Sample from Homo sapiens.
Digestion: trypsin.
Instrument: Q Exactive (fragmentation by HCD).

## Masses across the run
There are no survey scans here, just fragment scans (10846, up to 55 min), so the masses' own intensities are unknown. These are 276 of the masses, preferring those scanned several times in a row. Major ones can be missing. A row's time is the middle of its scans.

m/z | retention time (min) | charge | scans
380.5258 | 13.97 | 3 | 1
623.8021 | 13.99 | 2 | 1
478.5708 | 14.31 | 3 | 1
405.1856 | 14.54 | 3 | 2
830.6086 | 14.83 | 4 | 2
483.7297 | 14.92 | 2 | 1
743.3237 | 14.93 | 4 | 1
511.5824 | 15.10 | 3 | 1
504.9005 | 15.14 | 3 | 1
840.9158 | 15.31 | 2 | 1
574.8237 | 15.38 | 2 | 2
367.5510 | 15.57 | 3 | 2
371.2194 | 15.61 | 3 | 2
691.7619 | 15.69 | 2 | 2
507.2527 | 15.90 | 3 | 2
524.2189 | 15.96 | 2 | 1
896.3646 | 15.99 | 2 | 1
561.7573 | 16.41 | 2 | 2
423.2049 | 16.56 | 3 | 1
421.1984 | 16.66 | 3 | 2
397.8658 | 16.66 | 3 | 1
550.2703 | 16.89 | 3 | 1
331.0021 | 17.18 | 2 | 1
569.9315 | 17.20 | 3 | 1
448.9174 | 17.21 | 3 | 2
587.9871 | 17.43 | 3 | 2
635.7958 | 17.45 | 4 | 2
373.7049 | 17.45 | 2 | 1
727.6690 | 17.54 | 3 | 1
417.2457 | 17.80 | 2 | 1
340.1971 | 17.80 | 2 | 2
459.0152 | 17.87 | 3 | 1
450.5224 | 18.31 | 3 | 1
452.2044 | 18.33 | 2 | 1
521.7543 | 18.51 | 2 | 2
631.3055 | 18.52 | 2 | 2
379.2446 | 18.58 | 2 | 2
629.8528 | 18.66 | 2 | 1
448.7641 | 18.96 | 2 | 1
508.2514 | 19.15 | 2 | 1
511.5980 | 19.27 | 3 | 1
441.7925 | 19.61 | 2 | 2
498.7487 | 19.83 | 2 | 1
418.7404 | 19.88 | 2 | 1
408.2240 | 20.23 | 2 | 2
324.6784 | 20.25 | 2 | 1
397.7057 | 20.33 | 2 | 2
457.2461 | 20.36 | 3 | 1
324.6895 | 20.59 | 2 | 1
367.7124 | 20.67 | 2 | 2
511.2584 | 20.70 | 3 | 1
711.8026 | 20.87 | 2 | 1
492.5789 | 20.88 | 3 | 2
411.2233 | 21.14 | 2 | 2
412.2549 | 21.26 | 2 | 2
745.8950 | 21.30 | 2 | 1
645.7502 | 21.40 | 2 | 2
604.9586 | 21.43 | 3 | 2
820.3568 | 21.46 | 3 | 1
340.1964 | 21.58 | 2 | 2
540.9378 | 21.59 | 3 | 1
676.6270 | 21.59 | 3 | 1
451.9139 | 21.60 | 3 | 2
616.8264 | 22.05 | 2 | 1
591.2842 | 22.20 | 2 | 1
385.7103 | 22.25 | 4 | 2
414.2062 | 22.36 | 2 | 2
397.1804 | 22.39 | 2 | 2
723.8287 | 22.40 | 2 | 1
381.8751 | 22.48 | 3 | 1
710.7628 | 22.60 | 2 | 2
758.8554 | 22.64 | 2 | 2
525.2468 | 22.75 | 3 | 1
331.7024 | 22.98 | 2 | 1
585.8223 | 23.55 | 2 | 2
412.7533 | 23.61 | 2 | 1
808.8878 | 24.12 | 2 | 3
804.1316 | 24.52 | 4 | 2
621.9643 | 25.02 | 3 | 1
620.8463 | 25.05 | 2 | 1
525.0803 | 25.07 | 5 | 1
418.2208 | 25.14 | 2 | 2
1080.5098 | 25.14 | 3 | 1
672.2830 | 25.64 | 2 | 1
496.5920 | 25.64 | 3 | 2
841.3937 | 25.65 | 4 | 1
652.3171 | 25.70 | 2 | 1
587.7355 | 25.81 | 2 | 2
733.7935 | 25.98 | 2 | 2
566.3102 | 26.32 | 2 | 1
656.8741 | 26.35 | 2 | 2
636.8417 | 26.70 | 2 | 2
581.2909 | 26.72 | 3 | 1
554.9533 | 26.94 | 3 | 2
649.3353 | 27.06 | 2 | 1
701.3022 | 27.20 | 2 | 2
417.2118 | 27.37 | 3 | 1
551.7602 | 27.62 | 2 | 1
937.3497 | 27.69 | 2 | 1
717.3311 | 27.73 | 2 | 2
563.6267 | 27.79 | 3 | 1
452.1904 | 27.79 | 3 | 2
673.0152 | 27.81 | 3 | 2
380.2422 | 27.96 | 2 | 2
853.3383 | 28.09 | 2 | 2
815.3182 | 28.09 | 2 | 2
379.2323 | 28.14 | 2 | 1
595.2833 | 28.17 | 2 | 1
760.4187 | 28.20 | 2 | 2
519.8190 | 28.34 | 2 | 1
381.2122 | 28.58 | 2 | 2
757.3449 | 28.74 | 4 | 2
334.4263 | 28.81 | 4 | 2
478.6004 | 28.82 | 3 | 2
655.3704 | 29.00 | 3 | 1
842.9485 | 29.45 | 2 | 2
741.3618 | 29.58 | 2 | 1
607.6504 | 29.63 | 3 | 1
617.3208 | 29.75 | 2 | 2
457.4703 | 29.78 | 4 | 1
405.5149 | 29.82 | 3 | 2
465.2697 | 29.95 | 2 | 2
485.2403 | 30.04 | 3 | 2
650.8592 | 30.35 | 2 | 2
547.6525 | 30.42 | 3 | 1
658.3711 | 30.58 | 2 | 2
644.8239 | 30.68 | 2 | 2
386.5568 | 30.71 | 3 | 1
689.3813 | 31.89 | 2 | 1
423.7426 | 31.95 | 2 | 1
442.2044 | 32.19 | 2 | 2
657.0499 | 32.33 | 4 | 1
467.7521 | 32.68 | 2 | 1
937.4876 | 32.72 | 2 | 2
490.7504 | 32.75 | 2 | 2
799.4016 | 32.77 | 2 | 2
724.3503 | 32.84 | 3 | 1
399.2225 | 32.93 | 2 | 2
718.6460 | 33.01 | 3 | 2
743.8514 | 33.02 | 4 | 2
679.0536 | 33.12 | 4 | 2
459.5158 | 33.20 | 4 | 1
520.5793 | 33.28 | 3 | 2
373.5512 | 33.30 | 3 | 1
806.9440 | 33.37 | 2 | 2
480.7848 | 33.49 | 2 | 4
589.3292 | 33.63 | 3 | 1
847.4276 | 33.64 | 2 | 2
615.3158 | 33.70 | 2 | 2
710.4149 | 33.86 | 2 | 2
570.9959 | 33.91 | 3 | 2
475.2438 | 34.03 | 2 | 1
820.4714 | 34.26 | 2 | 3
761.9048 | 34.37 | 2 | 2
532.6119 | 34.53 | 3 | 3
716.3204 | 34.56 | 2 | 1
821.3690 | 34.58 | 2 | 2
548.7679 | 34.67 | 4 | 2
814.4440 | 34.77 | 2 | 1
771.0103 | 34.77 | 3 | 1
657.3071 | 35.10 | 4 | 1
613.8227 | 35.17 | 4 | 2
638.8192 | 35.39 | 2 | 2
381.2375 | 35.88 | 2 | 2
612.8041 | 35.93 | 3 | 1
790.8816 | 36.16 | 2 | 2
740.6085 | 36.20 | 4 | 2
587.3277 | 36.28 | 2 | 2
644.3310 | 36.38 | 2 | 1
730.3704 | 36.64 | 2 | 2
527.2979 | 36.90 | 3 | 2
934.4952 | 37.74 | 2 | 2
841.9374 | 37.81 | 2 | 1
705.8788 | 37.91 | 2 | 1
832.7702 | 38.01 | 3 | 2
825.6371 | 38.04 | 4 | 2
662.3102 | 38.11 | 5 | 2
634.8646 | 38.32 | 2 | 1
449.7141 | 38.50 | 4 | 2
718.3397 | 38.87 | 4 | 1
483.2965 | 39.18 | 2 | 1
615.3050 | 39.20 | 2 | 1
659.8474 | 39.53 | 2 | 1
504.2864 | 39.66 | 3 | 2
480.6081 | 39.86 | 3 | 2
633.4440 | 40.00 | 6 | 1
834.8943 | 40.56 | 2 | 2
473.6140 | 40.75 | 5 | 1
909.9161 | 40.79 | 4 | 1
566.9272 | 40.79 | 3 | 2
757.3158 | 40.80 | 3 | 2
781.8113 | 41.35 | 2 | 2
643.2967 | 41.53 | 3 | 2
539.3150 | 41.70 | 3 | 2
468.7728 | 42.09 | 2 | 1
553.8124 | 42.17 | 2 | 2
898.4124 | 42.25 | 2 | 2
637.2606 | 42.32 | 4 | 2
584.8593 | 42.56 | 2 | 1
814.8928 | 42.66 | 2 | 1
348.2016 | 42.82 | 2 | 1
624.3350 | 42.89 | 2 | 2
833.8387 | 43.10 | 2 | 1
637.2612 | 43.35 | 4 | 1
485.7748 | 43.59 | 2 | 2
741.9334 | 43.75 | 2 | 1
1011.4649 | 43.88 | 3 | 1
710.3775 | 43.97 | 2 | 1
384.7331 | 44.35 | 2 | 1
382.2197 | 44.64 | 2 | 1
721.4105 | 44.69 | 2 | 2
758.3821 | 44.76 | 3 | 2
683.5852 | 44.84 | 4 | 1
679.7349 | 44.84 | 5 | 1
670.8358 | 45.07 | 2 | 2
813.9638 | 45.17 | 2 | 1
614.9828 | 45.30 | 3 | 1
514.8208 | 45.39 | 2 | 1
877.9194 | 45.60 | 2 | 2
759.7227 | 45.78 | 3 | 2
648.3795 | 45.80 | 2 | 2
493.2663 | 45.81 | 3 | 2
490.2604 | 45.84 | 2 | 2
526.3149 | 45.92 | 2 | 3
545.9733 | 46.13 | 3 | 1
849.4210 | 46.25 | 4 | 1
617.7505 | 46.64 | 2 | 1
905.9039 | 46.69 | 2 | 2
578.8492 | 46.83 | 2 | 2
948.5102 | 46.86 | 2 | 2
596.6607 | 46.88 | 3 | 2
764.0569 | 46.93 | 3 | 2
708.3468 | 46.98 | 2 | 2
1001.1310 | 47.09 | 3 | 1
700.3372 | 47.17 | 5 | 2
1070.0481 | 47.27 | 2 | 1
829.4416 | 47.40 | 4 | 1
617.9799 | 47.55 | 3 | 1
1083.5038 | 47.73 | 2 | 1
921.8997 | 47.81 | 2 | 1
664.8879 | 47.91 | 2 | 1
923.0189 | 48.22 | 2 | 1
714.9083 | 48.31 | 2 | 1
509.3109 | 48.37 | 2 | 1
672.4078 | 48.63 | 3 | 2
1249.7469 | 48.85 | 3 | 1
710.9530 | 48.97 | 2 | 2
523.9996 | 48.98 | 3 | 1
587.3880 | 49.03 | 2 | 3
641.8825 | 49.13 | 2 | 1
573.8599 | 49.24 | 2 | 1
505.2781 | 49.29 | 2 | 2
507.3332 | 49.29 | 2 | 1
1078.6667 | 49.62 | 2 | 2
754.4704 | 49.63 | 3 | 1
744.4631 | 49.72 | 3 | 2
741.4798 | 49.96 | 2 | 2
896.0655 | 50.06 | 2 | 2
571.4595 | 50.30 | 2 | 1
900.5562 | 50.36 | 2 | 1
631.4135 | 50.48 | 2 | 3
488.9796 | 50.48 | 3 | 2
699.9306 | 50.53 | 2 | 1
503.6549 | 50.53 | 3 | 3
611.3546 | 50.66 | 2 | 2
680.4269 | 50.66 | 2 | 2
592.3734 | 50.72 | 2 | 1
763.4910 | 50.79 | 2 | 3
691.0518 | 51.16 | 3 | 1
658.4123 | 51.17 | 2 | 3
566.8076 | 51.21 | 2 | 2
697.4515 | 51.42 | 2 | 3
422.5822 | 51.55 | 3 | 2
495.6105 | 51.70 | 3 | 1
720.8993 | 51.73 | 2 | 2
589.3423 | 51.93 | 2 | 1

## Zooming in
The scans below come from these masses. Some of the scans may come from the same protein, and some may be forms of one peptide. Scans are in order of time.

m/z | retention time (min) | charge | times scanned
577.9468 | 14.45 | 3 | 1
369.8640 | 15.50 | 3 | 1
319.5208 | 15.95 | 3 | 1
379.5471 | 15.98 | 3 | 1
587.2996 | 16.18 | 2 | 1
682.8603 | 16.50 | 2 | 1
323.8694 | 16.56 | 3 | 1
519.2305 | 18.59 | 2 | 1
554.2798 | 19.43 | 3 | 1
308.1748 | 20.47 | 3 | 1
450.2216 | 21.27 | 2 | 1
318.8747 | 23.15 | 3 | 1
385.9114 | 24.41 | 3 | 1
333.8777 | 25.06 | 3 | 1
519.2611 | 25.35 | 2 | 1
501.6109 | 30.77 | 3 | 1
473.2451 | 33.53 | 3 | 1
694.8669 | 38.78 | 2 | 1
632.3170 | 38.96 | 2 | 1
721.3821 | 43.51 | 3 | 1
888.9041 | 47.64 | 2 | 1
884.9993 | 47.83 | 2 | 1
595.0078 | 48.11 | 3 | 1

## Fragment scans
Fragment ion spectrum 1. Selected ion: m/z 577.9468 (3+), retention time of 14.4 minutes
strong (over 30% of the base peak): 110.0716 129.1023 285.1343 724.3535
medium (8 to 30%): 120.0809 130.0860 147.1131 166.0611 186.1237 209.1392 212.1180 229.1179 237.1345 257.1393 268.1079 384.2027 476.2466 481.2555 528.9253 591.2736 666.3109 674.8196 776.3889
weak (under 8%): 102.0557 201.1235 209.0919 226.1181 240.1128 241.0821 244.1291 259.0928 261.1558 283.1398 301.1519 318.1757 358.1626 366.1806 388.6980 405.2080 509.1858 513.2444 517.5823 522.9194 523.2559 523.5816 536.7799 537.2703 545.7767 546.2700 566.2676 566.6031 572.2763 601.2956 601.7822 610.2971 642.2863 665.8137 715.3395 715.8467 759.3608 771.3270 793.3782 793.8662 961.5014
Assignments:
* 147.1131 = y1 +K
* 261.1558 = y2 +N
* 318.1757 = y3 +G
* 405.2080 = y4 +S
* 476.2466 = y5 +A
* 591.2736 = y6 +D
* 776.3889 = y8 +GK
* 388.6980 = y8²⁺
* 961.5014 = y10 +GK
* 481.2555 = y10²⁺
* 545.7767 = y11²⁺ +E
* 610.2971 = y12²⁺ +E
* 674.8196 = y13²⁺ +E
* 724.3535 = y14²⁺ +V
* 528.9253 = y15³⁺ +H
* 285.1343 = b2 +FH
* 384.2027 = b3 +V
* 513.2444 = b4 +E
* 642.2863 = b5 +E
* 771.3270 = b6 +E
* 129.1023 = y1-H2O
* 130.0860 = y1-NH3
* 244.1291 = y2-NH3
* 301.1519 = y3-NH3
* 759.3608 = y8-NH3
* 601.2956 = y12-H2O²⁺
* 601.7822 = y12-NH3²⁺
* 665.8137 = y13-H2O²⁺
* 666.3109 = y13-NH3²⁺
* 715.8467 = y14-NH3²⁺
* 257.1393 = a2
* 572.2763 = parent-NH3³⁺
* 186.1237 = internal GK
* 201.1235 = internal VE-CO
* 209.1392 = internal HV-CO
* 229.1179 = internal VE
* 237.1345 = internal HV
* 241.0821 = internal EE-H2O
* 259.0928 = internal EE
* 358.1626 = internal VEE
* 102.0557 = imm. E
* 110.0716 = imm. H
* 120.0809 = imm. F
Proposed peptide: FHVEEEGKGKDASGNK
Estimated probability: 99%
Source protein: Phosphoglycerate kinase 1 (PGK1, P00558)

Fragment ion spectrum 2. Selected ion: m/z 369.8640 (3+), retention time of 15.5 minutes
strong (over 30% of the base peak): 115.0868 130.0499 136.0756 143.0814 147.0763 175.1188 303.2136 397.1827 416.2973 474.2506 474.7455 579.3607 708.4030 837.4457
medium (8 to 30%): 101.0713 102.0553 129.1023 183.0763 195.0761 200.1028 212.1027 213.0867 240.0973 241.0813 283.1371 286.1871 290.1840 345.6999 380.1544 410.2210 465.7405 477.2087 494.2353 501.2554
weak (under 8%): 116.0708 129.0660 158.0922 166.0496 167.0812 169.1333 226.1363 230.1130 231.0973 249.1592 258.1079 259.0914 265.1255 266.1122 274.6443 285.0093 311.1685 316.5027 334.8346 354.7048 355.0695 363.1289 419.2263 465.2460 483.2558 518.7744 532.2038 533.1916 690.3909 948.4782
Assignments: none made
Proposed peptide: no confident match

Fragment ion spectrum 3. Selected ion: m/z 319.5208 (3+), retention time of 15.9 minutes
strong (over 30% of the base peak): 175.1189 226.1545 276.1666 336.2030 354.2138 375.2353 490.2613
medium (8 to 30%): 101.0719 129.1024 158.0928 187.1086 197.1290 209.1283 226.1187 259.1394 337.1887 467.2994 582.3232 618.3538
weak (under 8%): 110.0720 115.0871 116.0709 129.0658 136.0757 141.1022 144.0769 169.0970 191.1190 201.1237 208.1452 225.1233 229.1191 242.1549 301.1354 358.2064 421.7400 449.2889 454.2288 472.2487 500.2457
Assignments:
* 175.1189 = y1 +R
* 276.1666 = y2 +T
* 375.2353 = y3 +V
* 490.2613 = y4 +D
* 226.1545 = b2 +KP
* 354.2138 = b3 +Q
* 467.2994 = b4 +L
* 582.3232 = b5 +D
* 158.0928 = y1-NH3
* 259.1394 = y2-NH3
* 358.2064 = y3-NH3
* 472.2487 = y4-H2O
* 208.1452 = b2-H2O
* 209.1283 = b2-NH3
* 336.2030 = b3-H2O
* 337.1887 = b3-NH3
* 169.0970 = b3-NH3²⁺
* 449.2889 = b4-H2O
* 201.1237 = internal VT
* 226.1187 = internal PQ
* 229.1191 = internal LD
* 454.2288 = internal PQLD
* 101.0719 = imm. Q
Proposed peptide: KPQLDVTR
Estimated probability: 99%
Source protein: Ribosome biogenesis regulatory protein homolog (RRS1, Q15050)

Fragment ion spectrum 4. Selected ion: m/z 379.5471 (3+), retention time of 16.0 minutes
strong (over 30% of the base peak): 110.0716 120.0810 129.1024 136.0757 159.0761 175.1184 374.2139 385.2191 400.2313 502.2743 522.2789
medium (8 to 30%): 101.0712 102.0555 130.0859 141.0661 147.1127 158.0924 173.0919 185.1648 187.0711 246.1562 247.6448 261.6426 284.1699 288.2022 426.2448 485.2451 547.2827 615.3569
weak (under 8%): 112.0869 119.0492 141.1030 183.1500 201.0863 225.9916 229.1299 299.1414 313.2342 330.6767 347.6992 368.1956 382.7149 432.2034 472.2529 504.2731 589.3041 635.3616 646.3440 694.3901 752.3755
Assignments:
* 175.1184 = y1 +R
* 246.1562 = y2 +A
* 374.2139 = y3 +Q
* 502.2743 = y4 +Q
* 615.3569 = y5 +L
* 385.2191 = b3 +RLD
* 522.2789 = b4 +H
* 261.6426 = b4²⁺
* 635.3616 = b5 +L
* 158.0924 = y1-NH3
* 229.1299 = y2-NH3
* 485.2451 = y4-NH3
* 368.1956 = b3-NH3
* 101.0712 = imm. Q
* 110.0716 = imm. H
* 112.0869 = imm. R-NH3
Proposed peptide: RLDHLQQAR
Estimated probability: 99%
Source protein: Immunoglobulin-binding protein 1 family member C (IGBP1C, A0A1W2PR95)

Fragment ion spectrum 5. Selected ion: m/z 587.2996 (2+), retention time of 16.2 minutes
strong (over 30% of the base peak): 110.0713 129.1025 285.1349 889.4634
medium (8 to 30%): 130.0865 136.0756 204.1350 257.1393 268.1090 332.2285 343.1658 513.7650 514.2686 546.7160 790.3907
Assignments:
* 204.1350 = y2 +GK
* 332.2285 = y3 +K
* 790.3907 = y7
* 889.4634 = y8 +V
* 513.7650 = y9²⁺ +H
* 285.1349 = b2 +FH
* 129.1025 = y1-H2O
* 130.0865 = y1-NH3
* 257.1393 = a2
* 110.0713 = imm. H
Proposed peptide: FHVE(me)EEGKGK
Estimated probability: 30%
Lower-ranked matches: FHVEE(me)EGKGK, 30%; FHVEEE(me)GKGK, 30%
These differ only in where the modification sits.
Source protein: Phosphoglycerate kinase 1 (PGK1, P00558)

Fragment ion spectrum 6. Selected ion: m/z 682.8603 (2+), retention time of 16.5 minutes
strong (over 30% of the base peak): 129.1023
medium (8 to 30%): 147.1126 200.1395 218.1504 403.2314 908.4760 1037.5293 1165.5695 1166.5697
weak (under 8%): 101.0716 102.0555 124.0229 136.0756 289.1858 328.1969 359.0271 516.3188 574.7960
Assignments:
* 147.1126 = y1 +K
* 1037.5293 = y9
* 1165.5695 = y10 +Q
* 200.1395 = b2 +KA
* 328.1969 = b3 +Q
* 129.1023 = y1-H2O
* 101.0716 = imm. Q
* 136.0756 = imm. Y
* 1166.5697 = y10+i
Proposed peptide: KAQDVVSNVNYK
Estimated probability: 90%
Source protein: Nebulin (NEB, P20929)

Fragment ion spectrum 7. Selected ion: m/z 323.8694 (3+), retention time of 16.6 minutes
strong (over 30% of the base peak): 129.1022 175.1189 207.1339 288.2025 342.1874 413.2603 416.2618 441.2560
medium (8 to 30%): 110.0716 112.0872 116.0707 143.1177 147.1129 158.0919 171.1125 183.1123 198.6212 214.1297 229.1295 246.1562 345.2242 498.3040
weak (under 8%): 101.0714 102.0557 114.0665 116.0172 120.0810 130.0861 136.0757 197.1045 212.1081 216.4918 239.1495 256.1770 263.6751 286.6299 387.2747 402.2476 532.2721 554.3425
Assignments:
* 175.1189 = y1 +R
* 246.1562 = y2 +A
* 345.2242 = y3 +V
* 416.2618 = y4 +A
* 214.1297 = b2 +GR
* 342.1874 = b3 +Q
* 441.2560 = b4 +V
* 554.3425 = b5 +I
* 158.0919 = y1-NH3
* 229.1295 = y2-NH3
* 197.1045 = b2-NH3
* 413.2603 = a4
* 143.1177 = internal AV-CO
* 171.1125 = internal AV
* 101.0714 = imm. Q
* 112.0872 = imm. R-NH3
Proposed peptide: GRQVIAVAR
Estimated probability: 99%
Source protein: Developmentally-regulated GTP-binding protein 1 (DRG1, Q9Y295) (or a close relative)

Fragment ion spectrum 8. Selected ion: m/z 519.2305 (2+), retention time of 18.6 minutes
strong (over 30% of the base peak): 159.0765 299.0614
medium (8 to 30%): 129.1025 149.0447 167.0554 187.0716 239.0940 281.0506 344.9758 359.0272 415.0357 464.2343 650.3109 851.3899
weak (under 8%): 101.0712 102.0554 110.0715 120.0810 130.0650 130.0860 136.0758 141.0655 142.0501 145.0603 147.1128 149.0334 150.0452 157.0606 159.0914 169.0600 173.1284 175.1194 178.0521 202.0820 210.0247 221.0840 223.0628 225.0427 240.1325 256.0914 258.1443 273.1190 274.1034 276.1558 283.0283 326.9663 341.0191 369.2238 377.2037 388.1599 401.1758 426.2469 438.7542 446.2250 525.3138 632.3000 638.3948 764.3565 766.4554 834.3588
Assignments: none made
Proposed peptide: no confident match

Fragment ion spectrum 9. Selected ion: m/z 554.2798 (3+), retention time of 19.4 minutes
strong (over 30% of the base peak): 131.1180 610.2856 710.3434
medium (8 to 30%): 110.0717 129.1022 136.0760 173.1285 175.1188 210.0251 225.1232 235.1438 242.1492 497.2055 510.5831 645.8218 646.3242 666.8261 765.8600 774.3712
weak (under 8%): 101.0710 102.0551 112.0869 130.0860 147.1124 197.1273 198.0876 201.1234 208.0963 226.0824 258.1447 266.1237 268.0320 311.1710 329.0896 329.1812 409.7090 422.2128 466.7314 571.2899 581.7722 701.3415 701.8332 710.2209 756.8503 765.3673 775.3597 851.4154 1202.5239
Assignments:
* 175.1188 = y1 +R
* 409.7090 = y6²⁺
* 466.7314 = y7²⁺ +N
* 581.7722 = y9²⁺ +TE
* 610.2856 = y10²⁺ +G
* 666.8261 = y11²⁺ +I
* 710.3434 = y12²⁺ +S
* 774.3712 = y13²⁺ +Q
* 242.1492 = b2 +LQ
* 329.1812 = b3 +S
* 571.2899 = y4-NH3
* 701.3415 = y12-H2O²⁺
* 701.8332 = y12-NH3²⁺
* 765.3673 = y13-H2O²⁺
* 765.8600 = y13-NH3²⁺
* 225.1232 = b2-NH3
* 311.1710 = b3-H2O
* 173.1285 = internal SI-CO
* 201.1234 = internal SI
* 258.1447 = internal SIG
* 101.0710 = imm. Q
* 102.0551 = imm. E
* 112.0869 = imm. R-NH3
Proposed peptide: LQSIGTENTEE(me)NRR
Estimated probability: 55%
Lower-ranked matches: LQSIGTENTEENR(me)R, 20%; LQSIGTENTE(me)ENRR, 15%
These differ only in where the modification sits.
Source protein: Fructose-bisphosphate aldolase A (ALDOA, P04075)

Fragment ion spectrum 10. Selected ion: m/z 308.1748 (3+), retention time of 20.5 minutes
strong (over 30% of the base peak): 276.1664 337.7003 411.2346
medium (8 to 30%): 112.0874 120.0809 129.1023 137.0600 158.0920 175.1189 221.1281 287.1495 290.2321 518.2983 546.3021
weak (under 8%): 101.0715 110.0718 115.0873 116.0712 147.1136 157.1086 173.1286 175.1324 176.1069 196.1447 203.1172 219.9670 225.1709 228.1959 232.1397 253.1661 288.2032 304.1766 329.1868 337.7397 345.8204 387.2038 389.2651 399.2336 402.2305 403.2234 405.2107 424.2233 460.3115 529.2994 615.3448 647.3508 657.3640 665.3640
Assignments:
* 175.1189 = y1 +R
* 276.1664 = y2 +T
* 405.2107 = y3 +E
* 337.7003 = y5²⁺ +RI
* 411.2346 = y6²⁺ +F
* 203.1172 = b3²⁺ +TFR
* 647.3508 = b5 +IE
* 157.1086 = y1-H2O
* 158.0920 = y1-NH3
* 657.3640 = y5-NH3
* 329.1868 = y5-NH3²⁺
* 402.2305 = y6-H2O²⁺
* 221.1281 = a2
* 304.1766 = internal FR
* 399.2336 = internal RIE
* 546.3021 = internal FRIE
* 112.0874 = imm. R-NH3
* 120.0809 = imm. F
Proposed peptide: TFRIETR
Estimated probability: 98%
Source protein: Eukaryotic translation initiation factor 3 subunit G (EIF3G, O75821) (or a close relative)

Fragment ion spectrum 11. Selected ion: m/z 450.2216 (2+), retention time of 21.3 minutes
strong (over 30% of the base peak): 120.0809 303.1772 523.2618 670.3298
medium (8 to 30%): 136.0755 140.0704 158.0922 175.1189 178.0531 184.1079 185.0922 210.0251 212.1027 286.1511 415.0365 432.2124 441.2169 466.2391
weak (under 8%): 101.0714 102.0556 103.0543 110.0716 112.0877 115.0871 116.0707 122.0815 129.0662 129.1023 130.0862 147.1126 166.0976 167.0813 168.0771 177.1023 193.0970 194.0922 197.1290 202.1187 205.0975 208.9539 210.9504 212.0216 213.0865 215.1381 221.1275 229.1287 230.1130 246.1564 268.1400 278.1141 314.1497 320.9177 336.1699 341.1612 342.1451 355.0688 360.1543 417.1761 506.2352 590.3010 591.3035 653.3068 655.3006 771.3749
Assignments:
* 175.1189 = y1 +R
* 246.1564 = y2 +A
* 303.1772 = y3 +G
* 466.2391 = y4 +Y
* 523.2618 = y5 +G
* 670.3298 = y6 +F
* 771.3749 = y7 +T
* 230.1130 = b2 +QT
* 158.0922 = y1-NH3
* 229.1287 = y2-NH3
* 286.1511 = y3-NH3
* 506.2352 = y5-NH3
* 653.3068 = y6-NH3
* 212.1027 = b2-H2O
* 213.0865 = b2-NH3
* 360.1543 = b3-NH3
* 417.1761 = b4-NH3
* 101.0714 = a1
* 202.1187 = a2
* 441.2169 = parent-H2O²⁺
* 129.0662 = internal GA
* 177.1023 = internal FG-CO
* 205.0975 = internal FG
* 278.1141 = internal GYG
* 112.0877 = imm. R-NH3
* 120.0809 = imm. F
* 136.0755 = imm. Y
Proposed peptide: QTFGYGAR
Estimated probability: 99%
Source protein: Activator of 90 kDa heat shock protein ATPase homolog 1 (AHSA1, O95433)

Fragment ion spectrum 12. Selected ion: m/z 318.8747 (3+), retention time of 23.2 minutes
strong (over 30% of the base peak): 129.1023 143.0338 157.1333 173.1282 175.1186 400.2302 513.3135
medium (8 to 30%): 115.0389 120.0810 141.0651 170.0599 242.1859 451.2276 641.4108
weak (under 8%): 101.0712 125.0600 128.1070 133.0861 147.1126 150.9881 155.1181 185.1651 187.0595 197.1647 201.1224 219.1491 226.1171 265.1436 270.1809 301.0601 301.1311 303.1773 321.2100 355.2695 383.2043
Assignments:
* 175.1186 = y1 +R
* 303.1773 = y2 +Q
* 400.2302 = y3 +P
* 513.3135 = y4 +I
* 641.4108 = y5 +K
* 321.2100 = y5²⁺
* 201.1224 = b2 +TV
* 383.2043 = y3-NH3
* 173.1282 = a2
* 226.1171 = internal PQ
* 242.1859 = internal LK
* 355.2695 = internal LKI
* 101.0712 = imm. Q
Proposed peptide: TVLKIPQR
Estimated probability: 99%
Source protein: Mitochondrial inner membrane protein OXA1L (OXA1L, Q15070)

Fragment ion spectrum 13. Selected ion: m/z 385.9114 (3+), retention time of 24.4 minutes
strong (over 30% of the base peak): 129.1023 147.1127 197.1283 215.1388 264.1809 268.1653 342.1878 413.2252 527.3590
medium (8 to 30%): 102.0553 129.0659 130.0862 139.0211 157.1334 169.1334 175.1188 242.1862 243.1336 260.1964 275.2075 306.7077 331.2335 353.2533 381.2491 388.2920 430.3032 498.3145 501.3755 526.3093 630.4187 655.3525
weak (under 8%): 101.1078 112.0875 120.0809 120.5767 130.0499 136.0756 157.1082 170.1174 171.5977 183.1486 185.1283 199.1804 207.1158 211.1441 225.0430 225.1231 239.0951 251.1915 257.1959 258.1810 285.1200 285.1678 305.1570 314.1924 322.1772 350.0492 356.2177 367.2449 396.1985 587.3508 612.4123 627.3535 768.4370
Assignments:
* 147.1127 = y1 +K
* 275.2075 = y2 +K
* 388.2920 = y3 +I
* 501.3755 = y4 +L
* 251.1915 = y4²⁺
* 630.4187 = y5 +E
* 285.1678 = b2 +RQ
* 342.1878 = b3 +G
* 171.5977 = b3²⁺
* 413.2252 = b4 +A
* 207.1158 = b4²⁺
* 526.3093 = b5 +L
* 655.3525 = b6 +E
* 768.4370 = b7 +L
* 129.1023 = y1-H2O
* 130.0862 = y1-NH3
* 257.1959 = y2-H2O
* 258.1810 = y2-NH3
* 612.4123 = y5-H2O
* 306.7077 = y5-H2O²⁺
* 396.1985 = b4-NH3
* 314.1924 = a3
* 498.3145 = a5
* 627.3535 = a6
* 356.2177 = internal LEL
* 101.1078 = imm. K
* 102.0553 = imm. E
* 112.0875 = imm. R-NH3
Proposed peptide: RQGALELIKK
Estimated probability: 99%
Source protein: Complement C3 (C3, P01024)

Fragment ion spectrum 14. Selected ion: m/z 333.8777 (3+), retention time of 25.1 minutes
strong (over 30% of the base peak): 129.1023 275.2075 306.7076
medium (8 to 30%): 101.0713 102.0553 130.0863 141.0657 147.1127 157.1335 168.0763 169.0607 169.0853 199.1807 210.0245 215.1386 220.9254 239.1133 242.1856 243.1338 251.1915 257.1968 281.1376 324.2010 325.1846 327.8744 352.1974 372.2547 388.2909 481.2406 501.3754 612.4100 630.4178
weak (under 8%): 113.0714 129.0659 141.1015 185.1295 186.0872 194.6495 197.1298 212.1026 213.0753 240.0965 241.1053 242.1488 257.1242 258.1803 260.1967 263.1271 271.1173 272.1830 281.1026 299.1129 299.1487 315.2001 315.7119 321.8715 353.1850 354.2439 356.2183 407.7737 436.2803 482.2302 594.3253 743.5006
Compared with scan 13, the neutral mass is about 156.10 Da lighter. The peaks in common include scan 13's y1, y2, y3, y4, y4²⁺ and y5. Shifted by that mass: scan 13's b3 to 186.0872 (b2 here), b4 to 257.1242 (b3 here).
Assignments:
* 147.1127 = y1 +K
* 275.2075 = y2 +K
* 388.2909 = y3 +I
* 194.6495 = y3²⁺
* 501.3754 = y4 +L
* 251.1915 = y4²⁺
* 630.4178 = y5 +E
* 315.7119 = y5²⁺
* 743.5006 = y6 +L
* 372.2547 = y6²⁺
* 407.7737 = y7²⁺ +A
* 272.1830 = y7³⁺
* 436.2803 = y8²⁺ +G
* 186.0872 = b2 +QG
* 257.1242 = b3 +A
* 129.1023 = y1-H2O
* 130.0863 = y1-NH3
* 257.1968 = y2-H2O
* 258.1803 = y2-NH3
* 612.4100 = y5-H2O
* 306.7076 = y5-H2O²⁺
* 168.0763 = b2-H2O
* 169.0607 = b2-NH3
* 239.1133 = b3-H2O
* 240.0965 = b3-NH3
* 352.1974 = b4-H2O
* 353.1850 = b4-NH3
* 481.2406 = b5-H2O
* 594.3253 = b6-H2O
* 101.0713 = a1
* 327.8744 = parent-H2O³⁺
* 129.0659 = internal GA
* 157.1335 = internal AL-CO
* 185.1295 = internal AL
* 215.1386 = internal LE-CO
* 242.1488 = internal GAL
* 242.1856 = internal IK
* 243.1338 = internal LE
* 356.2183 = internal LEL
* 102.0553 = imm. E
Proposed peptide: QGALELIKK
Estimated probability: 99%
Source protein: Complement C3 (C3, P01024)

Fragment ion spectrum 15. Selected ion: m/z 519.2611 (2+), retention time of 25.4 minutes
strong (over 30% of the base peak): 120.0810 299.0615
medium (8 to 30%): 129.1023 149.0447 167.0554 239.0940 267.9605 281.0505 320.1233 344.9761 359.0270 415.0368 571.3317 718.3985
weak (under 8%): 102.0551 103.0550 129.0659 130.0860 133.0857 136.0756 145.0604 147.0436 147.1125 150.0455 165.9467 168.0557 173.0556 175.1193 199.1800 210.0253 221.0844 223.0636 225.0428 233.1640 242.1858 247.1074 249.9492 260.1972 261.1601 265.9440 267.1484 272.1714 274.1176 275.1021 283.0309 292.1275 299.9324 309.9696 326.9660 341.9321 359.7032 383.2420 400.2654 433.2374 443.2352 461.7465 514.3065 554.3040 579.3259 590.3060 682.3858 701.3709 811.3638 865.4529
Assignments:
* 147.1125 = y1 +K
* 400.2654 = y3 +PR
* 514.3065 = y4 +N
* 571.3317 = y5 +G
* 718.3985 = y6 +F
* 359.7032 = y6²⁺
* 433.2374 = y7²⁺ +F
* 461.7465 = y8²⁺ +G
* 173.0556 = b2 +DG
* 320.1233 = b3 +F
* 129.1023 = y1-H2O
* 130.0860 = y1-NH3
* 383.2420 = y3-NH3
* 554.3040 = y5-NH3
* 701.3709 = y6-NH3
* 145.0604 = a2
* 292.1275 = a3
* 120.0810 = imm. F
Proposed peptide: DGFFGNPRK
Estimated probability: 99%
Source protein: Immunoglobulin heavy constant mu (IGHM, P01871) (or a close relative)

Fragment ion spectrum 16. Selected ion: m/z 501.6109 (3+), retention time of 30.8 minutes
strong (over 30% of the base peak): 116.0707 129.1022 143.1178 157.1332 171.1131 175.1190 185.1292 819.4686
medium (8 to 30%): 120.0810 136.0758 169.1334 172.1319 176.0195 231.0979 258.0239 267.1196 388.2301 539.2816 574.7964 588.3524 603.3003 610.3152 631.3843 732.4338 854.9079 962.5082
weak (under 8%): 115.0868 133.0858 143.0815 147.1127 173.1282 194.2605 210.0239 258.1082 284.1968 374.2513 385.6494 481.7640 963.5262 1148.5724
Assignments:
* 175.1190 = y1 +R
* 374.2513 = y3 +AK
* 631.3843 = y6 +GSI
* 732.4338 = y7 +T
* 819.4686 = y8 +S
* 962.5082 = y9 +E(me)
* 481.7640 = y9²⁺
* 539.2816 = y10²⁺ +D
* 1148.5724 = y11 +A
* 574.7964 = y11²⁺
* 610.3152 = y12²⁺ +A
* 171.1131 = b2 +GI
* 284.1968 = b3 +L
* 143.1178 = a2
* 115.0868 = internal AA-CO
* 143.0815 = internal AA
* 157.1332 = internal LA-CO
* 185.1292 = internal LA
* 231.0979 = internal E(me)S
* 258.1082 = internal AAD
Proposed peptide: GILAADE(me)STGSIAKR
Estimated probability: 85%
Lower-ranked matches: something else, 15%
Source protein: Fructose-bisphosphate aldolase A (ALDOA, P04075)

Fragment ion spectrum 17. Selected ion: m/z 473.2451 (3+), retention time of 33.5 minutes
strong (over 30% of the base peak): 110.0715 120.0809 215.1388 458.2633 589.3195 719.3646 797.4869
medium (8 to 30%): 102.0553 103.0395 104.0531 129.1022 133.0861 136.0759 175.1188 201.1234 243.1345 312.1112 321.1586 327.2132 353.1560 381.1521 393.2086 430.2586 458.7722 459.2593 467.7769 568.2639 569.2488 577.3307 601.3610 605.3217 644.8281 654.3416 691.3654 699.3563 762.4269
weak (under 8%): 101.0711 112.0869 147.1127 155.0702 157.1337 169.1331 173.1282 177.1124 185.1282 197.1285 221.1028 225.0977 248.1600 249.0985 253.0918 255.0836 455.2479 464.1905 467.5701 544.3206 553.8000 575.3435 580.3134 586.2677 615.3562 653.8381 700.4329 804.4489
Assignments:
* 147.1127 = y1 +K
* 321.1586 = y2 +C(pam)
* 699.3563 = y5 +IQH
* 327.2132 = b3 +RLG
* 605.3217 = b5 +MF
* 719.3646 = b6 +N
* 129.1022 = y1-H2O
* 568.2639 = y4-H2O
* 569.2488 = y4-NH3
* 577.3307 = a5
* 691.3654 = a6
* 467.5701 = parent-NH3³⁺
* 101.0711 = imm. Q
* 104.0531 = imm. M
* 110.0715 = imm. H
* 112.0869 = imm. R-NH3
* 120.0809 = imm. F
Proposed peptide: RLGMFNIQHC(pam)K
Estimated probability: 90%
Source protein: Alpha-1-antitrypsin (SERPINA1, P01009)

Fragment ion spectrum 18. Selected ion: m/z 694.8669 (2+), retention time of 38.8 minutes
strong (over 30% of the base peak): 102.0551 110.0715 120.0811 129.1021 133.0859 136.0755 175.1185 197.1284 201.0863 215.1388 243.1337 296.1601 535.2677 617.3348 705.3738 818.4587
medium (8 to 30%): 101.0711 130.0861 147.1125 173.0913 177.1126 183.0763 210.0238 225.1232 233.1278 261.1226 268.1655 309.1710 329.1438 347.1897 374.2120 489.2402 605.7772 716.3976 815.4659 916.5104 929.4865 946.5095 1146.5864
Assignments:
* 147.1125 = y1 +K
* 347.1897 = y3 +GE(me)
* 535.2677 = y5 +ST
* 705.3738 = y7 +GL
* 818.4587 = y8 +L
* 946.5095 = y9 +Q
* 1146.5864 = y11 +AE
* 243.1337 = b2 +EL
* 129.1021 = y1-H2O
* 130.0861 = y1-NH3
* 929.4865 = y9-NH3
* 225.1232 = b2-H2O
* 296.1601 = b3-H2O
* 102.0551 = a1
* 215.1388 = a2
* 173.0913 = internal AE-CO
* 183.0763 = internal AE-H2O
* 201.0863 = internal AE
* 329.1438 = internal AEQ
* 101.0711 = imm. Q
Proposed peptide: ELAEQLGLSTGE(me)K
Estimated probability: 90%
Source protein: Eukaryotic translation initiation factor 3 subunit G (EIF3G, O75821)

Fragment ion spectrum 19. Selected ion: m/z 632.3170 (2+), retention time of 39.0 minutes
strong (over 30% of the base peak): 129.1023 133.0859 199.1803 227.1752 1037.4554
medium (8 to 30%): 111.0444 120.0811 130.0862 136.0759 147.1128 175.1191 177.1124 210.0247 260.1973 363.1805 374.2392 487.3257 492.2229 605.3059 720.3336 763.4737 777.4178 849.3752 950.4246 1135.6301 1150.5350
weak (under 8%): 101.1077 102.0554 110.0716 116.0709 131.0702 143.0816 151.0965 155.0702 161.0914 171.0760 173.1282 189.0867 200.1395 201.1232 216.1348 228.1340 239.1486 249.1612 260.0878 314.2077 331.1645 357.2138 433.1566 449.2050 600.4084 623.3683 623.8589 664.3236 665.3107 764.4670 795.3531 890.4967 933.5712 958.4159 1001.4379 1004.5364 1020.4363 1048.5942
Assignments:
* 175.1191 = y1 +R
* 363.1805 = y3 +GM
* 492.2229 = y4 +E
* 605.3059 = y5 +I
* 720.3336 = y6 +D
* 950.4246 = y8 +SE(me)
* 1037.4554 = y9 +S
* 1150.5350 = y10 +L
* 227.1752 = b2 +LL
* 314.2077 = b3 +S
* 1020.4363 = y9-NH3
* 199.1803 = a2
* 173.1282 = internal LS-CO
* 201.1232 = internal LS
* 433.1566 = internal SSE(me)D
* 102.0554 = imm. E
Proposed peptide: LLSSE(me)DIEGMR
Estimated probability: 25%
Lower-ranked matches: something else, 75%
Source protein: Methionine aminopeptidase 1 (METAP1, P53582), if the peptide is right

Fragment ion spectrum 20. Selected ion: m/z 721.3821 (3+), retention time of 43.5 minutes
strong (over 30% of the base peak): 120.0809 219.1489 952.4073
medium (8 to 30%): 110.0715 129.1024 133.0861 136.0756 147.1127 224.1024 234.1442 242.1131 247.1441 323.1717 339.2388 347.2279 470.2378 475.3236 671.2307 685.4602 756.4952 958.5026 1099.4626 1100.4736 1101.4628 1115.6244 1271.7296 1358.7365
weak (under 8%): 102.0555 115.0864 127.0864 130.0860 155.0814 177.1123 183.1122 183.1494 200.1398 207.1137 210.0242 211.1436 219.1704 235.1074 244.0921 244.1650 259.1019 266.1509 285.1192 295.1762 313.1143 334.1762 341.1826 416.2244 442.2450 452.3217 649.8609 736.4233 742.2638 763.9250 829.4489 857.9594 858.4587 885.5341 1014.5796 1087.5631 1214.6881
Assignments:
* 147.1127 = y1 +K
* 234.1442 = y2 +S
* 347.2279 = y3 +L
* 475.3236 = y4 +K
* 685.4602 = y6 +PL
* 756.4952 = y7 +A
* 885.5341 = y8 +E
* 1014.5796 = y9 +E
* 1115.6244 = y10 +T
* 1214.6881 = y11 +V
* 1271.7296 = y12 +G
* 1358.7365 = y13 +S
* 736.4233 = y14²⁺ +L
* 829.4489 = y16²⁺ +AD
* 857.9594 = y17²⁺ +G
* 958.5026 = y19²⁺ +SN
* 247.1441 = b2 +VF
* 334.1762 = b3 +S
* 129.1024 = y1-H2O
* 130.0860 = y1-NH3
* 219.1489 = a2
* 183.1494 = internal PL-CO
* 207.1137 = internal FS-CO
* 211.1436 = internal PL
* 235.1074 = internal FS
* 244.0921 = internal GAD
* 259.1019 = internal SNG
* 339.2388 = internal PLK
* 452.3217 = internal PLKL
* 102.0555 = imm. E
* 120.0809 = imm. F
* 858.4587 = y17²⁺+i
Proposed peptide: VFSNGADLSGVTEEAPLKLSK
Estimated probability: 99%
Source protein: Alpha-1-antitrypsin (SERPINA1, P01009)

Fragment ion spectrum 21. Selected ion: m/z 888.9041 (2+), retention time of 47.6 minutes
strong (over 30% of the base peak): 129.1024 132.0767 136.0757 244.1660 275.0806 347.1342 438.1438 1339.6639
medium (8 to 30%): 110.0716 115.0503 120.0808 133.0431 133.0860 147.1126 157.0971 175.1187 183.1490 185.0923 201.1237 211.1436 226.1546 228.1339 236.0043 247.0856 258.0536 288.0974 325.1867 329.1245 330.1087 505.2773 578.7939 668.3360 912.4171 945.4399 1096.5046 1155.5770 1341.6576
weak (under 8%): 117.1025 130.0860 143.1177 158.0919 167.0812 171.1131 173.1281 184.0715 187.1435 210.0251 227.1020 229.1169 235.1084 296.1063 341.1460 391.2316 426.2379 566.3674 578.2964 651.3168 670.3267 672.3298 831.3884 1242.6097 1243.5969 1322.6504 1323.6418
Assignments:
* 147.1126 = y1 +K
* 244.1660 = y2 +P
* 391.2316 = y3 +F
* 505.2773 = y4 +N
* 668.3360 = y5 +Y
* 831.3884 = y6 +Y
* 945.4399 = y7 +N
* 1155.5770 = y9 +PL
* 578.2964 = y9²⁺
* 1242.6097 = y10 +S
* 1339.6639 = y11 +P
* 670.3267 = y11²⁺
* 275.0806 = b2 +NC(cam)
* 438.1438 = b3 +Y
* 129.1024 = y1-H2O
* 130.0860 = y1-NH3
* 226.1546 = y2-H2O
* 651.3168 = y5-NH3
* 1322.6504 = y11-NH3
* 258.0536 = b2-NH3
* 247.0856 = a2
* 157.0971 = internal PS-CO
* 167.0812 = internal PS-H2O
* 183.1490 = internal PL-CO
* 185.0923 = internal PS
* 211.1436 = internal PL
* 228.1339 = internal LN
* 325.1867 = internal PLN
* 672.3298 = internal PSPLNY
* 120.0808 = imm. F
* 133.0431 = imm. C(cam)
* 136.0757 = imm. Y
Proposed peptide: NC(cam)YPSPLNYYNFPK
Estimated probability: 99%
Source protein: Methionine aminopeptidase 1 (METAP1, P53582)

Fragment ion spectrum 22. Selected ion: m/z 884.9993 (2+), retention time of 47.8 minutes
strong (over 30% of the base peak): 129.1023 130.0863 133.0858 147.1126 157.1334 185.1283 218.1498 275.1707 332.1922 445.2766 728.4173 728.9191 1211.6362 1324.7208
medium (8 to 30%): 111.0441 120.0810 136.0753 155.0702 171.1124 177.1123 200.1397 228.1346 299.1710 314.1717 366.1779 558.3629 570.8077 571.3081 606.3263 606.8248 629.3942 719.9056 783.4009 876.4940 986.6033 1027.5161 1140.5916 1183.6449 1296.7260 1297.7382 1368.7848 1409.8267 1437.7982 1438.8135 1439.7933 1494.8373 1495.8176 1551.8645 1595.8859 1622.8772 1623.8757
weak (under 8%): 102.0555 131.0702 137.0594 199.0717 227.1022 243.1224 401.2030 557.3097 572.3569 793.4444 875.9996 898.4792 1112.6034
Assignments:
* 147.1126 = y1 +K
* 218.1498 = y2 +A
* 275.1707 = y3 +G
* 332.1922 = y4 +G
* 445.2766 = y5 +L
* 558.3629 = y6 +I
* 629.3942 = y7 +A
* 986.6033 = y10 +PFL
* 1368.7848 = y13 +PER
* 728.4173 = y14²⁺ +S
* 185.1283 = b2 +AL
* 314.1717 = b3 +E
* 401.2030 = b4 +S
* 783.4009 = b7 +PER
* 1027.5161 = b9 +PF
* 1140.5916 = b10 +L
* 570.8077 = b10²⁺
* 1211.6362 = b11 +A
* 606.3263 = b11²⁺
* 1324.7208 = b12 +I
* 1437.7982 = b13 +L
* 1494.8373 = b14 +G
* 1551.8645 = b15 +G
* 1622.8772 = b16 +A
* 129.1023 = y1-H2O
* 130.0863 = y1-NH3
* 200.1397 = y2-H2O
* 1438.8135 = y14-NH3
* 719.9056 = y14-NH3²⁺
* 157.1334 = a2
* 1112.6034 = a10
* 1183.6449 = a11
* 1296.7260 = a12
* 875.9996 = parent-H2O²⁺
* 876.4940 = parent-NH3²⁺
* 171.1124 = internal LG
* 227.1022 = internal PE
* 228.1346 = internal LGG
* 299.1710 = internal LGGA
* 102.0555 = imm. E
* 120.0810 = imm. F
* 571.3081 = b10²⁺+i
* 606.8248 = b11²⁺+i
* 728.9191 = y14²⁺+i
* 1297.7382 = a12+i
* 1623.8757 = b16+i
Proposed peptide: ALESPERPFLAILGGAK
Estimated probability: 99%
Source protein: Phosphoglycerate kinase 1 (PGK1, P00558)

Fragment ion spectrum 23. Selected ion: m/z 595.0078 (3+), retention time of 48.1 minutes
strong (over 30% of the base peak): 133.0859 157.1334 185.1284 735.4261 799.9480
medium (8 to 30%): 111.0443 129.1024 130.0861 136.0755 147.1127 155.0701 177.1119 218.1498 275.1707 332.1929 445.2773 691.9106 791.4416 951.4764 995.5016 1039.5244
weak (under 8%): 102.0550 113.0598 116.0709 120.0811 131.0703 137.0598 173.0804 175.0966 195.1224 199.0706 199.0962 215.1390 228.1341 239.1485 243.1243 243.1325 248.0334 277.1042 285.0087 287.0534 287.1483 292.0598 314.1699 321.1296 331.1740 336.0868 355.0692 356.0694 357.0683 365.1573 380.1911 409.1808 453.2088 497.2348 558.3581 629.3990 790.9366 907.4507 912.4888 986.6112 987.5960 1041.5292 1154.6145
Compared with scan 22, this peptide measures about 14.02 Da heavier. Recurring here: that scan's y1, y2, y3, y4, y5, y6, y7 and y10. Moved by the same mass, divided by the ion's charge: scan 22's b9 to 1041.5292, b10 to 1154.6145, y14²⁺ to 735.4261.
Assignments:
* 147.1127 = y1 +K
* 218.1498 = y2 +A
* 275.1707 = y3 +G
* 332.1929 = y4 +G
* 445.2773 = y5 +L
* 558.3581 = y6 +I
* 629.3990 = y7 +A
* 986.6112 = y10 +PFL
* 691.9106 = y13²⁺ +PE(me)R
* 735.4261 = y14²⁺ +S
* 799.9480 = y15²⁺ +E
* 185.1284 = b2 +AL
* 314.1699 = b3 +E
* 1041.5292 = b9
* 1154.6145 = b10 +L
* 129.1024 = y1-H2O
* 130.0861 = y1-NH3
* 790.9366 = y15-H2O²⁺
* 791.4416 = y15-NH3²⁺
* 157.1334 = a2
* 215.1390 = internal LE-CO
* 228.1341 = internal LGG
* 243.1325 = internal LE
* 102.0550 = imm. E
* 120.0811 = imm. F
Proposed peptide: ALESPE(me)RPFLAILGGAK
Estimated probability: 65%
Lower-ranked matches: ALESPER(me)PFLAILGGAK, 20%; something else, 15%
These differ only in where the modification sits.
Source protein: Phosphoglycerate kinase 1 (PGK1, P00558)

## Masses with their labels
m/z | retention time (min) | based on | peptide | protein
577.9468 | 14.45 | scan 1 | FHVEEEGKGKDASGNK | PGK1
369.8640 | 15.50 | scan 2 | unlabelled | -
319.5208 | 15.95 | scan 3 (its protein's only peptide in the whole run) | KPQLDVTR | RRS1 (rests on one peptide)
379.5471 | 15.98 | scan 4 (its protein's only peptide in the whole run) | RLDHLQQAR | IGBP1C (rests on one peptide)
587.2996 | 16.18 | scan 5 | FHVE(me)EEGKGK (site uncertain) | PGK1
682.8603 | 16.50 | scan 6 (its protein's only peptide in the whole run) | KAQDVVSNVNYK | NEB (rests on one peptide)
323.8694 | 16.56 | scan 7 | GRQVIAVAR | DRG1 (or a close relative)
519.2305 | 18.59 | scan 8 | unlabelled | -
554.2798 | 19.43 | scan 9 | LQSIGTENTEE(me)NRR (site uncertain) | ALDOA
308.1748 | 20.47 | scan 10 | TFRIETR | EIF3G (or a close relative)
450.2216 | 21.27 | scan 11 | QTFGYGAR | AHSA1
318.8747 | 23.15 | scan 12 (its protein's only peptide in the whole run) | TVLKIPQR | OXA1L (rests on one peptide)
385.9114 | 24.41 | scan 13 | RQGALELIKK | C3
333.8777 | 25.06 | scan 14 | QGALELIKK | C3
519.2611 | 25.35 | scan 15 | DGFFGNPRK | IGHM (or a close relative)
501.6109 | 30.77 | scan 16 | GILAADE(me)STGSIAKR | ALDOA
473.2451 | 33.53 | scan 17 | RLGMFNIQHC(pam)K | SERPINA1
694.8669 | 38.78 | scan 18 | ELAEQLGLSTGE(me)K | EIF3G
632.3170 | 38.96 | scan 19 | LLSSE(me)DIEGMR (only a guess) | METAP1, if the peptide is right
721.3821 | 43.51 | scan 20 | VFSNGADLSGVTEEAPLKLSK | SERPINA1
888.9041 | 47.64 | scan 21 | NC(cam)YPSPLNYYNFPK | METAP1
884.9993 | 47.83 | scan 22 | ALESPERPFLAILGGAK | PGK1
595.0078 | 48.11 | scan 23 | ALESPE(me)RPFLAILGGAK (site uncertain) | PGK1

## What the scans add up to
- Scans 1, 5, 22 and 23: 3 peptides of Phosphoglycerate kinase 1 (PGK1, P00558). These scans cover residues 124-139 and 200-216 of its 417 residues.
- Scans 9 and 16: 2 peptides of Fructose-bisphosphate aldolase A (ALDOA, P04075). These scans cover residues 29-57 of its 364 residues.
- Scans 10 and 18: 2 peptides of Eukaryotic translation initiation factor 3 subunit G (EIF3G, O75821). These scans cover residues 84-90 and 181-193 of its 320 residues. 1 of the peptides could also come from a close relative.
- Scans 13 and 14: 2 peptides of Complement C3 (C3, P01024). These scans cover residues 1042-1051 of its 1663 residues.
- Scans 17 and 20: 2 peptides of Alpha-1-antitrypsin (SERPINA1, P01009). These scans cover residues 247-257 and 335-355 of its 418 residues.